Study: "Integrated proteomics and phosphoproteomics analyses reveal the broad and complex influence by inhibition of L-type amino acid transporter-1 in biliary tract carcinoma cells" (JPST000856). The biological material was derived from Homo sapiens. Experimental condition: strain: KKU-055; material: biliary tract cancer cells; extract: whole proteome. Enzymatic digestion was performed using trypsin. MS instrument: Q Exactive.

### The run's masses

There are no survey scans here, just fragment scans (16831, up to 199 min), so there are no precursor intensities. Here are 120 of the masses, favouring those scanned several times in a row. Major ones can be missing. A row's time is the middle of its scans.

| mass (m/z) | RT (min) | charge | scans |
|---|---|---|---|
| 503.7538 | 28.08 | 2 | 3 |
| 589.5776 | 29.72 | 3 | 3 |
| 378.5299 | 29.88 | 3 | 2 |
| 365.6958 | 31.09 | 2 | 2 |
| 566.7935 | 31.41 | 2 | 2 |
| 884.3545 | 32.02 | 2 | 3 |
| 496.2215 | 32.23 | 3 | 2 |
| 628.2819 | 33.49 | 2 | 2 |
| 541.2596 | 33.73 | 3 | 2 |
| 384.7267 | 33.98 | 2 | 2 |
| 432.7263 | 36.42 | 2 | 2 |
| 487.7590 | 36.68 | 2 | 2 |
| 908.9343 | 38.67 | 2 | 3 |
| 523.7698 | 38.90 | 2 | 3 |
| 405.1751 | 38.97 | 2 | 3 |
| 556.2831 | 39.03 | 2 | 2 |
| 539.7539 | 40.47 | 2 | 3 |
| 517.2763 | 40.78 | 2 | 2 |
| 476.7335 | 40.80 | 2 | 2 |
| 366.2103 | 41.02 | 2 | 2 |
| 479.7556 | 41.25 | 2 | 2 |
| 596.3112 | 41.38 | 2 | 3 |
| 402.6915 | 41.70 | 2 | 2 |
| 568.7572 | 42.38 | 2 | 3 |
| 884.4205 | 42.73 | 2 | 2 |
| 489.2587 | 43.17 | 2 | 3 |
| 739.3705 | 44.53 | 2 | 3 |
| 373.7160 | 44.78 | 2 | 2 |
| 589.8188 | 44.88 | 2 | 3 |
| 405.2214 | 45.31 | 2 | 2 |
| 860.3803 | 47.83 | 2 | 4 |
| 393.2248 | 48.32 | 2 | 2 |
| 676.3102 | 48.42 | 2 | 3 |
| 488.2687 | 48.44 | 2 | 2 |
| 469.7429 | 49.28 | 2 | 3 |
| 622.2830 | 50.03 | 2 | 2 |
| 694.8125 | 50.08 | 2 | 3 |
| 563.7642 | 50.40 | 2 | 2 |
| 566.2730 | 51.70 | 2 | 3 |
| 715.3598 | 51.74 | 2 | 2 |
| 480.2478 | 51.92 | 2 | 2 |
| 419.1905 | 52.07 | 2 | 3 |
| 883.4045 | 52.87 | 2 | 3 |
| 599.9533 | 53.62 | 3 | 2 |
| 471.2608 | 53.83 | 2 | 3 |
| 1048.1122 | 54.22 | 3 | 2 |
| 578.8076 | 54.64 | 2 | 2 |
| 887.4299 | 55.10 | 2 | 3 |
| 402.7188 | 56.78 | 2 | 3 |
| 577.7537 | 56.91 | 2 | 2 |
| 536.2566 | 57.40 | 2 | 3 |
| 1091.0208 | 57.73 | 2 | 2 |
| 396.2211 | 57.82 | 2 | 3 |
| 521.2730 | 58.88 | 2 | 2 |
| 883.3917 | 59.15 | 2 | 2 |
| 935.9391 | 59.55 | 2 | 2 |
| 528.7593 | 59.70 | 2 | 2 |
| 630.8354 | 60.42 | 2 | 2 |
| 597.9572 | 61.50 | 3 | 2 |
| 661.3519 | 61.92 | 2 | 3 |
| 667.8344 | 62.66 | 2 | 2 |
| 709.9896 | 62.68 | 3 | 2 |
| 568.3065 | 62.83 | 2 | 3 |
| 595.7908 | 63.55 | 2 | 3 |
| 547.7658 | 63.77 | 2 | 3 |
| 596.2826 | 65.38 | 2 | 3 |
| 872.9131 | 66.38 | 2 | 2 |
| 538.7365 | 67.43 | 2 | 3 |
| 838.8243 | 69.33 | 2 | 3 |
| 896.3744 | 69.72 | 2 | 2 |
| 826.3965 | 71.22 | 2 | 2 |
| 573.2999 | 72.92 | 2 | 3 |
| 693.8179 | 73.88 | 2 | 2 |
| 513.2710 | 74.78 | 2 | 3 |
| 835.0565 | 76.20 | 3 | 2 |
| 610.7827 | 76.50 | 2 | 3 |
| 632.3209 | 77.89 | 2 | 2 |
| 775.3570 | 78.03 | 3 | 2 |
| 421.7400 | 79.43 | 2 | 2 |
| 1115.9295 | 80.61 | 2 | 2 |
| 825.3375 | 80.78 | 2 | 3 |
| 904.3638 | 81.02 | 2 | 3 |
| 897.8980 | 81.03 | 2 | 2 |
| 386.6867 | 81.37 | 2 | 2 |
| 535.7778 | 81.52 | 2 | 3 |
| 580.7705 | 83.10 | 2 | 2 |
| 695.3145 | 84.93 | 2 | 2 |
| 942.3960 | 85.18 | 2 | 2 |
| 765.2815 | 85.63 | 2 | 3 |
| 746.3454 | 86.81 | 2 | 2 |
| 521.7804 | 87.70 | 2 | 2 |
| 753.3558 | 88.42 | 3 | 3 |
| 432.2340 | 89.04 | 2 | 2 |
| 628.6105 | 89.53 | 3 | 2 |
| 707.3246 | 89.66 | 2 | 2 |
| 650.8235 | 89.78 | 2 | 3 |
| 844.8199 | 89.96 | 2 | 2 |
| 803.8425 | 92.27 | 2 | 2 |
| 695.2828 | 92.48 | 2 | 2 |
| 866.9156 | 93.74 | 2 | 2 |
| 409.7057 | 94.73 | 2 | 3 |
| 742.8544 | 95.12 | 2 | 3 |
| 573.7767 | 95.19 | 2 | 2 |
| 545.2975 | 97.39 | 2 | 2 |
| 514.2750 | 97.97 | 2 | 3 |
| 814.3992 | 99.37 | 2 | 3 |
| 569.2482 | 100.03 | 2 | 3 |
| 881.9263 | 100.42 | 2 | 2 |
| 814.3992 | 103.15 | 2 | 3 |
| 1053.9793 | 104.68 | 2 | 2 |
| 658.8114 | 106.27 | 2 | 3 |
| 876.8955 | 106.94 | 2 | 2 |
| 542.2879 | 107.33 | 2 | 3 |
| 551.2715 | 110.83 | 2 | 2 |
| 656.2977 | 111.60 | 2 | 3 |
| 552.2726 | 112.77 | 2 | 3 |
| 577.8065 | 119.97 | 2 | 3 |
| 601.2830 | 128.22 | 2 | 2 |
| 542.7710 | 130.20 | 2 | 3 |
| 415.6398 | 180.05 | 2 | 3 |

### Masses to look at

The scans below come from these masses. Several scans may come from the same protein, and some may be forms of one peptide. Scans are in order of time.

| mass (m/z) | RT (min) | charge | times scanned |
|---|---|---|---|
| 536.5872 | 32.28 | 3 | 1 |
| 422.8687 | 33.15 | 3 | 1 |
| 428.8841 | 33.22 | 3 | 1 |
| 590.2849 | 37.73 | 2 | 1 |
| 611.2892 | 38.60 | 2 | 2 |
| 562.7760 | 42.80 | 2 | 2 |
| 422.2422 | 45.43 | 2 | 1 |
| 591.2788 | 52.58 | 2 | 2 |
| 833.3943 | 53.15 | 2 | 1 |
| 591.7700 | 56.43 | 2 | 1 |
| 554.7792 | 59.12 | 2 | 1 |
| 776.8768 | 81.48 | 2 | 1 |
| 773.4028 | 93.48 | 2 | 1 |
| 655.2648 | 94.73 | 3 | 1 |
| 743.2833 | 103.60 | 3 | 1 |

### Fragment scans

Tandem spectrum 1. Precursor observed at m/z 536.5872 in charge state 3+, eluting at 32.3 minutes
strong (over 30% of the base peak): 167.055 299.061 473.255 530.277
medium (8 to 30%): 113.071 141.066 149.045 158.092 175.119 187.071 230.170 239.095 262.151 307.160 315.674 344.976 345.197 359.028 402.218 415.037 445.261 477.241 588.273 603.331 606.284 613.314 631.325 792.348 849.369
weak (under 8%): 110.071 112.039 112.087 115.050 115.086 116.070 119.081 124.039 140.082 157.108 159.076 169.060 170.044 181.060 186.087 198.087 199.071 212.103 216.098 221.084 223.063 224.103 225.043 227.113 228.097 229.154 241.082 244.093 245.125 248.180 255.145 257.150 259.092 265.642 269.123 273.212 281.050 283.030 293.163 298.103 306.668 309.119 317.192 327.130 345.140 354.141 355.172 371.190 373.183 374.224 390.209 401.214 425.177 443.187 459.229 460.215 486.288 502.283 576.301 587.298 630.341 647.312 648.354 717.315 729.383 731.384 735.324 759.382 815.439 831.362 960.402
First choice: [TMT6plex]-DGAGTQGGEESQSR
Match probability: 0.99
From: E3 ubiquitin-protein ligase TRIM56 (TRIM56, Q9BRZ2)
Assignments: 112.087: imm R-NH3; 115.050: int. GG; 141.066: int. GT-H2O; 157.108: y1-H2O; 158.092: y1-NH3; 159.076: int. GT; 169.060: int. GE-H2O; 175.119: y1; 186.087: int. QG; 187.071: int. GE; 198.087: int. SQ-H2O; 216.098: int. SQ; 230.170: cleaved tag; 241.082: int. EE-H2O; 244.093: int. GGE; 245.125: y2-NH3; 259.092: int. EE; 262.151: y2; 327.130: int. ESQ-H2O; 345.140: int. ESQ; 345.197: b1; 373.183: y3-NH3; 374.224: a2; 390.209: y3; 402.218: b2; 445.261: a3; 459.229: y4-H2O; 460.215: y4-NH3; 473.255: b3; 477.241: y4; 502.283: a4; 530.277: b4; 588.273: y5-H2O; 603.331: a5; 606.284: y5; 613.314: b5-H2O; 631.325: b5; 717.315: y6-H2O; 731.384: a6; 735.324: y6; 759.382: b6; 792.348: y7; 831.362: y8-H2O; 849.369: y8; 960.402: y9-NH3

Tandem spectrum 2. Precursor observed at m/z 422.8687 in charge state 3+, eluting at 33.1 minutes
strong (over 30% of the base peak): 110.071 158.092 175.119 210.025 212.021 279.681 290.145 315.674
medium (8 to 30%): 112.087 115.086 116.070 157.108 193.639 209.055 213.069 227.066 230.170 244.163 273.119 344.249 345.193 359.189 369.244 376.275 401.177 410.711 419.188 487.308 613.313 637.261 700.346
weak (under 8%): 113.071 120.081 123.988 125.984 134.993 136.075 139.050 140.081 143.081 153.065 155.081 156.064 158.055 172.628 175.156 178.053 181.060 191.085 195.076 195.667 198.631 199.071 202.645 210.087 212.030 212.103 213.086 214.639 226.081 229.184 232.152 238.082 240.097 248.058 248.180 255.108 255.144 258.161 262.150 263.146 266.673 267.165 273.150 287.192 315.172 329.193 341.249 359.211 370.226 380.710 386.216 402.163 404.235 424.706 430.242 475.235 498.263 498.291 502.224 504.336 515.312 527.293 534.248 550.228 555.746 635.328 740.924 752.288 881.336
First choice: [TMT6plex]-REDSMEDR
Match probability: 0.99
From: Cyclin-dependent kinase 11B (CDK11B, P21127) (or a close relative)
Assignments: 112.087: imm R-NH3; 157.108: y1-H2O; 158.092: y1-NH3; 175.119: y1; 193.639: b1++; 230.170: cleaved tag; 258.161: b2++; 273.119: y2-NH3; 290.145: y2; 315.674: b3++; 359.189: b4++; 401.177: y3-H2O; 402.163: y3-NH3; 419.188: y3; 424.706: b5++; 498.291: b2-NH3; 515.312: b2; 550.228: y4; 613.313: b3-NH3; 637.261: y5; 700.346: b4-NH3; 752.288: y6; 881.336: y7

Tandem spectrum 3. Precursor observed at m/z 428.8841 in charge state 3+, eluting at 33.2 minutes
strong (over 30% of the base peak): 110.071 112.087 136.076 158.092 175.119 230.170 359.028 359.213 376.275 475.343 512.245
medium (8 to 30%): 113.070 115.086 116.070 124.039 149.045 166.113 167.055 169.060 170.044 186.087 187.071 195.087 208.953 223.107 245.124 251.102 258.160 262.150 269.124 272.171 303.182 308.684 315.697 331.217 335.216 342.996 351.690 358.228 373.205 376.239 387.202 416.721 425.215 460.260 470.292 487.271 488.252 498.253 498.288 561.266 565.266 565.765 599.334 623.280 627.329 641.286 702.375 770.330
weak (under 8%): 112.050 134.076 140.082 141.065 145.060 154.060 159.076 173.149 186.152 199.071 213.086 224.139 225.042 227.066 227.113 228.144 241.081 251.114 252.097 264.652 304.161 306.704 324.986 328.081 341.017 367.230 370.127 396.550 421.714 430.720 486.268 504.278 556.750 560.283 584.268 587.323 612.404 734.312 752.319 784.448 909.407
First choice: [TMT6plex]-Q[Deamidated]REESYSR
Match probability: 0.99
From: Splicing factor, proline- and glutamine-rich (SFPQ, P23246)
Assignments: 112.087: imm R-NH3; 136.076: imm Y; 158.092: y1-NH3; 175.119: y1; 230.170: cleaved tag; 245.124: y2-NH3; 258.160: b2++; 262.150: y2; 331.217: a1; 359.213: b1; 387.202: b4++; 421.714: b5-H2O++; 425.215: y3; 430.720: b5++; 498.288: b2-NH3; 512.245: y4; 623.280: y5-H2O; 627.329: b3-NH3; 641.286: y5; 752.319: y6-H2O; 770.330: y6; 909.407: y7-NH3

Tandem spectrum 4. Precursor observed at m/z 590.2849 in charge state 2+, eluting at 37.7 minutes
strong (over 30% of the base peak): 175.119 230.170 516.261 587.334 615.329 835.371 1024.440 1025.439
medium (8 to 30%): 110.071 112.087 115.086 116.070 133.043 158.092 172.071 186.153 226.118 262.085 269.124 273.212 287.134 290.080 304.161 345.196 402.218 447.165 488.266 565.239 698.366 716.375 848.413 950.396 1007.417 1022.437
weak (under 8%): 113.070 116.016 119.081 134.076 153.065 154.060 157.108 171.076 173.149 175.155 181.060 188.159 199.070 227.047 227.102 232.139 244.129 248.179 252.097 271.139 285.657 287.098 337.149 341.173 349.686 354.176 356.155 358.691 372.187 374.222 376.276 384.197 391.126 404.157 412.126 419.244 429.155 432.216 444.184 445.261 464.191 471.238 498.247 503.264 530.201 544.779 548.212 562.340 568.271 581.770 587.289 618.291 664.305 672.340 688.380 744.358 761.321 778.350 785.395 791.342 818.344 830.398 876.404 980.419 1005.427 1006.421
First choice: [TMT6plex]-DGNVTC[Carbamidomethyl]ER
Match probability: 0.99
From: Fascin (FSCN1, Q16658)
Assignments: 112.087: imm R-NH3; 133.043: imm C(cam); 157.108: y1-H2O; 158.092: y1-NH3; 172.071: int. GN; 175.119: y1; 230.170: cleaved tag; 262.085: int. TC[Carbamidomethyl]; 271.139: int. GNV; 287.134: y2-NH3; 290.080: int. C[Carbamidomethyl]E; 304.161: y2; 345.196: b1; 372.187: int. GNVT; 374.222: a2; 391.126: int. TC[Carbamidomethyl]E; 402.218: b2; 447.165: y3-NH3; 464.191: y3; 488.266: a3; 498.247: b3-H2O; 516.261: b3; 548.212: y4-NH3; 565.239: y4; 581.770: p-NH3++; 587.334: a4; 615.329: b4; 664.305: y5; 688.380: a5; 698.366: b5-H2O; 716.375: b5; 761.321: y6-NH3; 778.350: y6; 818.344: y7-NH3; 835.371: y7; 848.413: a6; 876.404: b6

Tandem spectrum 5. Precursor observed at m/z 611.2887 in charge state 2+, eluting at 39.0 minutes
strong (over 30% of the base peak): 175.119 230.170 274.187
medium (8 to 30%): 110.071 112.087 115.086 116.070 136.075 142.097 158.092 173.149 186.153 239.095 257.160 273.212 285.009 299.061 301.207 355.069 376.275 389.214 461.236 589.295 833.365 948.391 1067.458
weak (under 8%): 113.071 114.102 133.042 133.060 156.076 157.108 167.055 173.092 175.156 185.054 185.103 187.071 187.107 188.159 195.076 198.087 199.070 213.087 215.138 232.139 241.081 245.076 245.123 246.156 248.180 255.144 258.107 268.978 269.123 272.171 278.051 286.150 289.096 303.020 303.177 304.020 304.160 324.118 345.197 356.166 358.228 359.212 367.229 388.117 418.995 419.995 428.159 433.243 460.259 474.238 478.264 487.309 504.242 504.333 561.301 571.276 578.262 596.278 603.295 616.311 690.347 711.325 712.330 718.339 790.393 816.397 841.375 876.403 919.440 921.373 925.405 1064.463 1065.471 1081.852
First choice: [TMT6plex]-AC[Carbamidomethyl]QEDDVR
Match probability: 0.99
From: Integrator complex subunit 3 (INTS3, Q68E01)
Assignments: 112.087: imm R-NH3; 133.042: imm C(cam); 157.108: y1-H2O; 158.092: y1-NH3; 175.119: y1; 230.170: cleaved tag; 245.076: int. ED; 257.160: y2-NH3; 258.107: int. QE; 273.212: a1; 274.187: y2; 289.096: int. C[Carbamidomethyl]Q; 301.207: b1; 389.214: y3; 433.243: a2; 461.236: b2; 504.242: y4; 561.301: a3; 589.295: b3; 690.347: a4; 718.339: b4; 833.365: b5; 921.373: y7; 948.391: b6

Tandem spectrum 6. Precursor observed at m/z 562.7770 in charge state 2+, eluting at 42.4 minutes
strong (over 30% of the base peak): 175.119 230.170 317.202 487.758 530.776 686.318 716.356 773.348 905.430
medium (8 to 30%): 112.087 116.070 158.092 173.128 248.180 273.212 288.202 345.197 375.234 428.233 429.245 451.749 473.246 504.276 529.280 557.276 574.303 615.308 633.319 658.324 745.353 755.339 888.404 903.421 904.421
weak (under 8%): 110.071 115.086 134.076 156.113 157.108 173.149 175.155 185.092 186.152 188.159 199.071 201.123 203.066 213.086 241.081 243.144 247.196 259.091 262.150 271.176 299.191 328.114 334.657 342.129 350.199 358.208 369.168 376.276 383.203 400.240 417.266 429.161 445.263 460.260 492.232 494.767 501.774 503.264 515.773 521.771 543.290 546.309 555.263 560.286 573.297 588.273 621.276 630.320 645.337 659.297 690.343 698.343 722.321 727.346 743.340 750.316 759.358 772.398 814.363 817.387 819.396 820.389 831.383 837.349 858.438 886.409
First choice: [TMT6plex]-DM[Oxidation]EESIR
Match probability: 0.99
From: Glucosidase 2 subunit beta (PRKCSH, P14314)
Assignments: 112.087: imm R-NH3; 157.108: y1-H2O; 158.092: y1-NH3; 175.119: y1; 230.170: cleaved tag; 271.176: y2-NH3; 288.202: y2; 317.202: a1; 345.197: b1; 358.208: y3-NH3; 375.234: y3; 428.233: b2-CH4SO; 492.232: b2; 504.276: y4; 530.776: p-CH4SO++; 557.276: b3-CH4SO; 615.308: y5-H2O; 621.276: b3; 633.319: y5; 686.318: b4-CH4SO; 716.356: y6-CH4SO; 722.321: a4; 750.316: b4; 773.348: b5-CH4SO; 837.349: b5

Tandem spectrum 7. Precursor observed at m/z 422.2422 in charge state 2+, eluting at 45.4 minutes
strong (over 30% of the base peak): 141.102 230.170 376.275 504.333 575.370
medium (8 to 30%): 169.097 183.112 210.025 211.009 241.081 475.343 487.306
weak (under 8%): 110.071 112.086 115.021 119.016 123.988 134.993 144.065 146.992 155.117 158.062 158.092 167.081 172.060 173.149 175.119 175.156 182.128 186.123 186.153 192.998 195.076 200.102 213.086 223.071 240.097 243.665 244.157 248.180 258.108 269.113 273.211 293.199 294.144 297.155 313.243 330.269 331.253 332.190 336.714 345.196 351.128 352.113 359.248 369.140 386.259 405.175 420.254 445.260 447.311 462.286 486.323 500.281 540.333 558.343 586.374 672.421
First choice: no peptide assigned

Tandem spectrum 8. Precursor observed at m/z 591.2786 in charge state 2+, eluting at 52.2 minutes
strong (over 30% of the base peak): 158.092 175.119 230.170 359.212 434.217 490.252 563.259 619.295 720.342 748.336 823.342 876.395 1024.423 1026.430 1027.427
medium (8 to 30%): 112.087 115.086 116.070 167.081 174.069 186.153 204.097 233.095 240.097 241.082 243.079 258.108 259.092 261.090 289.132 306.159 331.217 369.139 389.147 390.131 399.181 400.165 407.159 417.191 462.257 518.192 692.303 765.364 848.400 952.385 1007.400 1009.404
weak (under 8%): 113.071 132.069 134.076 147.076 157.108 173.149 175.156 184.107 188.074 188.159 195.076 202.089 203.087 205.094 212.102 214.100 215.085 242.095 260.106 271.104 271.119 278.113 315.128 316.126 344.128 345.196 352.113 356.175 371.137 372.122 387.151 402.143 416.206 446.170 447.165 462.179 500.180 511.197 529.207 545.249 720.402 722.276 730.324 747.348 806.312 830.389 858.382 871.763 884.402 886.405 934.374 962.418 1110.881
First choice: [TMT6plex]-EMEEQMR
Match probability: 0.99
From: Splicing factor, proline- and glutamine-rich (SFPQ, P23246)
Assignments: 112.087: imm R-NH3; 157.108: y1-H2O; 158.092: y1-NH3; 175.119: y1; 230.170: cleaved tag; 233.095: int. ME-CO; 240.097: int. EQ-H2O; 241.082: int. EE-H2O; 243.079: int. ME-H2O; 258.108: int. EQ; 259.092: int. EE; 260.106: int. QM; 261.090: int. ME; 289.132: y2-NH3; 306.159: y2; 331.217: a1; 359.212: b1; 369.139: int. EEQ-H2O; 371.137: int. EQM-H2O; 372.122: int. MEE-H2O; 387.151: int. EEQ; 389.147: int. EQM; 390.131: int. MEE; 416.206: y3-H2O; 417.191: y3-NH3; 434.217: y3; 462.257: a2; 490.252: b2; 518.192: int. MEEQ; 545.249: y4-H2O; 563.259: y4; 619.295: b3; 692.303: y5; 720.342: a4; 730.324: b4-H2O; 748.336: b4; 806.312: y6-NH3; 823.342: y6; 848.400: a5; 858.382: b5-H2O; 876.395: b5

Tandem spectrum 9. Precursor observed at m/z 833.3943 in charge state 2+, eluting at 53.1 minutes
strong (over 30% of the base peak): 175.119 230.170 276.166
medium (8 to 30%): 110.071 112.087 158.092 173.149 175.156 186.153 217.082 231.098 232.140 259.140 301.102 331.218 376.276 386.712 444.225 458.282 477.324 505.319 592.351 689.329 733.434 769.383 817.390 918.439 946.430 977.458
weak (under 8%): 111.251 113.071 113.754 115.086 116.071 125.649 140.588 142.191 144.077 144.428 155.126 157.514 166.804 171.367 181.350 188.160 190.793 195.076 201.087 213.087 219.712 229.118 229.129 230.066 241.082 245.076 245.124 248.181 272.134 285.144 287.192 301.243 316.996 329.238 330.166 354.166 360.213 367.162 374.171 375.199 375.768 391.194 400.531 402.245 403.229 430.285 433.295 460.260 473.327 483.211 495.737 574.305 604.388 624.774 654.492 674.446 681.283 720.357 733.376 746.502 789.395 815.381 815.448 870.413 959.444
First choice: [TMT6plex]-TENDQEISEDTR
Match probability: 0.99
From: Zinc finger protein 3 (ZNF3, P17036)
Assignments: 112.087: imm R-NH3; 158.092: y1-NH3; 175.119: y1; 230.170: cleaved tag; 259.140: y2-NH3; 276.166: y2; 330.166: int. EIS; 331.218: b1; 374.171: y3-NH3; 391.194: y3; 460.260: b2; 574.305: b3; 689.329: b4; 720.357: y6; 789.395: a5; 817.390: b5; 918.439: a6; 946.430: b6; 959.444: y8-H2O; 977.458: y8

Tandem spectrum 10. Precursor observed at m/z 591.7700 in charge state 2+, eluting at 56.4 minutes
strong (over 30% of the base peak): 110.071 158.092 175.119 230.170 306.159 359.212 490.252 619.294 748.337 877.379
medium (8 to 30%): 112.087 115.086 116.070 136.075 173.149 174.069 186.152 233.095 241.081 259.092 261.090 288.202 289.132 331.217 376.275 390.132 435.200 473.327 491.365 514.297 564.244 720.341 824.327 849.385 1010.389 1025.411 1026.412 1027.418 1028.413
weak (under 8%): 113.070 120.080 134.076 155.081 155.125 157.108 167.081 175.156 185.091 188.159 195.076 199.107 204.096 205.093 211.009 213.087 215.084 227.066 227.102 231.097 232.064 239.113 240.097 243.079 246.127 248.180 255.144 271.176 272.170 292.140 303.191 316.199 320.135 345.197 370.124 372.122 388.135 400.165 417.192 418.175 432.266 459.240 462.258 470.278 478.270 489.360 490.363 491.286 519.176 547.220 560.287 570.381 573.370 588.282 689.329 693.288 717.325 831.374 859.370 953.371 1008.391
Against scan 8, the neutral mass is about 0.98 Da heavier. Recurring here: that scan's b1, b2, b3, b4, y1 and y2. Moved by the same mass: that scan's b5 to 877.379, y3 to 435.200, y4 to 564.244, y5 to 693.288, y6 to 824.327.
First choice: [TMT6plex]-EMEEQ[Deamidated]MR
Match probability: 0.99
From: Splicing factor, proline- and glutamine-rich (SFPQ, P23246)
Assignments: 112.087: imm R-NH3; 157.108: y1-H2O; 158.092: y1-NH3; 175.119: y1; 230.170: cleaved tag; 231.097: int. EE-CO; 233.095: int. ME-CO; 241.081: int. EE-H2O; 243.079: int. ME-H2O; 259.092: int. EE; 261.090: int. ME; 289.132: y2-NH3; 306.159: y2; 331.217: a1; 359.212: b1; 370.124: int. EEQ[Deamidated]-H2O; 372.122: int. MEE-H2O; 388.135: int. EEQ[Deamidated]; 390.132: int. MEE; 417.192: y3-H2O; 418.175: y3-NH3; 435.200: y3; 462.258: a2; 490.252: b2; 519.176: int. MEEQ[Deamidated]; 547.220: y4-NH3; 564.244: y4; 619.294: b3; 693.288: y5; 720.341: a4; 748.337: b4; 824.327: y6; 849.385: a5; 859.370: b5-H2O; 877.379: b5

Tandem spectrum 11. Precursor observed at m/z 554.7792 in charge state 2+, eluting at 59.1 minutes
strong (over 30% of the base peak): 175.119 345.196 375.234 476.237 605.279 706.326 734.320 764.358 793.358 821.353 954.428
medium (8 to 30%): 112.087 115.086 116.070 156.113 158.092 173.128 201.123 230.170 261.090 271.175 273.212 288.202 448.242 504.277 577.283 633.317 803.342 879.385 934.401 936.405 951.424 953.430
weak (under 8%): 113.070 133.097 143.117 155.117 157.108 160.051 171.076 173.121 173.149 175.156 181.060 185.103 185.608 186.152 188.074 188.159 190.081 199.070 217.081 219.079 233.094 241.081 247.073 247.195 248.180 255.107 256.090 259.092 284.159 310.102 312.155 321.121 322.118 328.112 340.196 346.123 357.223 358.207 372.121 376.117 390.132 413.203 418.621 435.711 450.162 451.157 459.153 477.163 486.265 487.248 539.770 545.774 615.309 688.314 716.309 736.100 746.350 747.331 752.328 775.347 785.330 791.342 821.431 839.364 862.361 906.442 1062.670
Against scan 6, the neutral mass is about 16.00 Da lighter. Shared peaks include scan 6's b1, y1, y2, y3, y4 and y5. Moved by the same mass: that scan's b2 to 476.237, b3 to 605.279, b4 to 734.320, b5 to 821.353.
First choice: [TMT6plex]-DMEESIR
Match probability: 0.99
From: Glucosidase 2 subunit beta (PRKCSH, P14314)
Assignments: 112.087: imm R-NH3; 157.108: y1-H2O; 158.092: y1-NH3; 173.128: int. SI-CO; 175.119: y1; 199.070: int. ES-H2O; 201.123: int. SI; 217.081: int. ES; 230.170: cleaved tag; 233.094: int. ME-CO; 241.081: int. EE-H2O; 259.092: int. EE; 261.090: int. ME; 271.175: y2-NH3; 288.202: y2; 328.112: int. EES-H2O; 345.196: b1; 346.123: int. EES; 357.223: y3-H2O; 358.207: y3-NH3; 372.121: int. MEE-H2O; 375.234: y3; 390.132: int. MEE; 448.242: a2; 476.237: b2; 477.163: int. MEES; 486.265: y4-H2O; 487.248: y4-NH3; 504.277: y4; 545.774: p-H2O++; 577.283: a3; 605.279: b3; 615.309: y5-H2O; 633.317: y5; 706.326: a4; 716.309: b4-H2O; 734.320: b4; 746.350: y6-H2O; 747.331: y6-NH3; 764.358: y6; 793.358: a5; 803.342: b5-H2O; 821.353: b5

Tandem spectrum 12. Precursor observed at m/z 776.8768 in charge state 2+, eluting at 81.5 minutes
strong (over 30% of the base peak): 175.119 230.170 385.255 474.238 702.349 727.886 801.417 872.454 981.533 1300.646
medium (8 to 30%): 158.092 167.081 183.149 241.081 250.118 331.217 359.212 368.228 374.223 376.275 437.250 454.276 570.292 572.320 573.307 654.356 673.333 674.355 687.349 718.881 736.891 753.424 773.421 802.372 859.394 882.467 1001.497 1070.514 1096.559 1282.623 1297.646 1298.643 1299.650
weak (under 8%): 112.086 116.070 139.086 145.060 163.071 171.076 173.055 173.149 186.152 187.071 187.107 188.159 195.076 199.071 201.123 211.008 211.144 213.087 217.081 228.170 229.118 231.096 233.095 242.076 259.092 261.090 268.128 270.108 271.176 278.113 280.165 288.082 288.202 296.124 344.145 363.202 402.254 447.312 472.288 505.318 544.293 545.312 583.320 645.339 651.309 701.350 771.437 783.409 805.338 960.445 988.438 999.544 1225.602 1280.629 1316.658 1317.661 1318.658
First choice: [TMT6plex]-EDVEVAES[Phospho]PLR
Match probability: 0.99
From: Nuclear pore complex protein Nup88 (NUP88, Q99567)
Assignments: 112.086: imm R-NH3; 158.092: y1-NH3; 175.119: y1; 183.149: int. PL-CO; 201.123: int. VE-CO; 211.144: int. PL; 229.118: int. VE; 230.170: cleaved tag; 271.176: y2-NH3; 288.202: y2; 331.217: a1; 344.145: int. DVE; 359.212: b1; 368.228: y3-NH3; 385.255: y3; 454.276: y4-H3PO4; 474.238: b2; 545.312: a3; 573.307: b3; 583.320: y5-H3PO4; 654.356: y6-H3PO4; 674.355: a4; 702.349: b4; 727.886: p-H3PO4++; 753.424: y7-H3PO4; 773.421: a5; 783.409: b5-H2O; 801.417: b5; 872.454: b6; 882.467: y8-H3PO4; 981.533: y9-H3PO4; 1001.497: b7; 1070.514: b8-H3PO4; 1096.559: y10-H3PO4

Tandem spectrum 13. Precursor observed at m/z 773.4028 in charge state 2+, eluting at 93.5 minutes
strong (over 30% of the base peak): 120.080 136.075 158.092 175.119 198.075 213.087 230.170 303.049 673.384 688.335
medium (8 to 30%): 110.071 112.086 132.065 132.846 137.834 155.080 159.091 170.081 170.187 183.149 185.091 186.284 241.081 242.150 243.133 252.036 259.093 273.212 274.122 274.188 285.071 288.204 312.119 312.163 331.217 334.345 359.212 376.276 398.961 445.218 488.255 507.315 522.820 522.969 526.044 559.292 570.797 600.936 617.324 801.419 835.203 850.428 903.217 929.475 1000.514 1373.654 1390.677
First choice: [TMT6plex]-EEAEIQAELER
Match probability: 0.99
From: Serine/threonine-protein kinase tousled-like 1 (TLK1, Q9UKI8) (or a close relative)
Assignments: 112.086: imm R-NH3; 158.092: y1-NH3; 175.119: y1; 230.170: cleaved tag; 331.217: a1; 359.212: b1; 488.255: b2; 559.292: b3; 617.324: y5; 688.335: b4; 801.419: b5; 929.475: b6; 1000.514: b7

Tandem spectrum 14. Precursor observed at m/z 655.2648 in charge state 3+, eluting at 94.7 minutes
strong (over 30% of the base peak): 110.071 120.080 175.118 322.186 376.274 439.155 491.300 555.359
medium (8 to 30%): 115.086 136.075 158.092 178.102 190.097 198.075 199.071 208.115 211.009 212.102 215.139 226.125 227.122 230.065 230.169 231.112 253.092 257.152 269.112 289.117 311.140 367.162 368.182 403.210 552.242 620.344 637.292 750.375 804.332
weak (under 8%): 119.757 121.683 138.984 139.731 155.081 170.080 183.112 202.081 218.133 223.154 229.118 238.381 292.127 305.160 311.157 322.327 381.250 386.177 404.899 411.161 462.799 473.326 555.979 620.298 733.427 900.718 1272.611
First choice: no peptide assigned

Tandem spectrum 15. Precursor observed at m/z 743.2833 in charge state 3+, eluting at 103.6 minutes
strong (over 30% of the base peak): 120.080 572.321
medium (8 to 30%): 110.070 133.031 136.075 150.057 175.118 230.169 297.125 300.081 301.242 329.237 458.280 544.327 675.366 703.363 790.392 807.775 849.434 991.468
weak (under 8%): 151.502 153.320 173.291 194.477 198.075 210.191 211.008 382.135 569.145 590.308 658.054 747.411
First choice: [TMT6plex]-VENMSSNQDGNDS[Phospho]DEFM
Match probability: 0.90
Other contenders: [TMT6plex]-VENMSS[Phospho]NQDGNDSDEFM 0.10
From: Coiled-coil domain-containing protein 25 (CCDC25, Q86WR0)
Assignments for the leading candidate: 120.080: imm F; 150.057: y1; 230.169: cleaved tag; 297.125: y2; 301.242: a1; 329.237: b1; 458.280: b2; 544.327: a3; 572.321: b3; 675.366: a4; 703.363: b4; 790.392: b5; 991.468: b7

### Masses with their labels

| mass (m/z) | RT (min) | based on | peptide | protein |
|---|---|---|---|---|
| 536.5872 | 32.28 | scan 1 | [TMT6plex]-DGAGTQGGEESQSR | TRIM56 |
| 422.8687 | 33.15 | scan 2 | [TMT6plex]-REDSMEDR | CDK11B (or a close relative) |
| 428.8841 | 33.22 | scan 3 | [TMT6plex]-Q[Deamidated]REESYSR | SFPQ |
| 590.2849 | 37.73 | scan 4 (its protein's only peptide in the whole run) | [TMT6plex]-DGNVTC[Carbamidomethyl]ER | FSCN1 (rests on one peptide) |
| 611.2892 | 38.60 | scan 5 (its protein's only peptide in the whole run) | [TMT6plex]-AC[Carbamidomethyl]QEDDVR | INTS3 (rests on one peptide) |
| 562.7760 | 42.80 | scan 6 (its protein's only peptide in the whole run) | [TMT6plex]-DM[Oxidation]EESIR | PRKCSH (rests on one peptide) |
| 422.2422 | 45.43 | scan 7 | unlabelled | - |
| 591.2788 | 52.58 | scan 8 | [TMT6plex]-EMEEQMR | SFPQ |
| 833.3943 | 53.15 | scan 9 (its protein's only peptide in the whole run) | [TMT6plex]-TENDQEISEDTR | ZNF3 (rests on one peptide) |
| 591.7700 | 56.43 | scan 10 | [TMT6plex]-EMEEQ[Deamidated]MR | SFPQ |
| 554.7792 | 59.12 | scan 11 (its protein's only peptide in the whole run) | [TMT6plex]-DMEESIR | PRKCSH (rests on one peptide) |
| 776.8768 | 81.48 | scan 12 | [TMT6plex]-EDVEVAES[Phospho]PLR | NUP88 |
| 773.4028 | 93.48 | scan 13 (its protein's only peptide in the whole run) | [TMT6plex]-EEAEIQAELER | TLK1 (or a close relative) (rests on one peptide) |
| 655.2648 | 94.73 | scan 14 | unlabelled | - |
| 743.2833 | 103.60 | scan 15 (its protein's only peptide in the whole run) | [TMT6plex]-VENMSSNQDGNDS[Phospho]DEFM (site uncertain) | CCDC25 (rests on one peptide) |

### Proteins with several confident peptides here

- Scans 3, 8 and 10: 2 peptides of Splicing factor, proline- and glutamine-rich (SFPQ, P23246). These scans cover residues 584-590 and 592-599 of its 707 residues.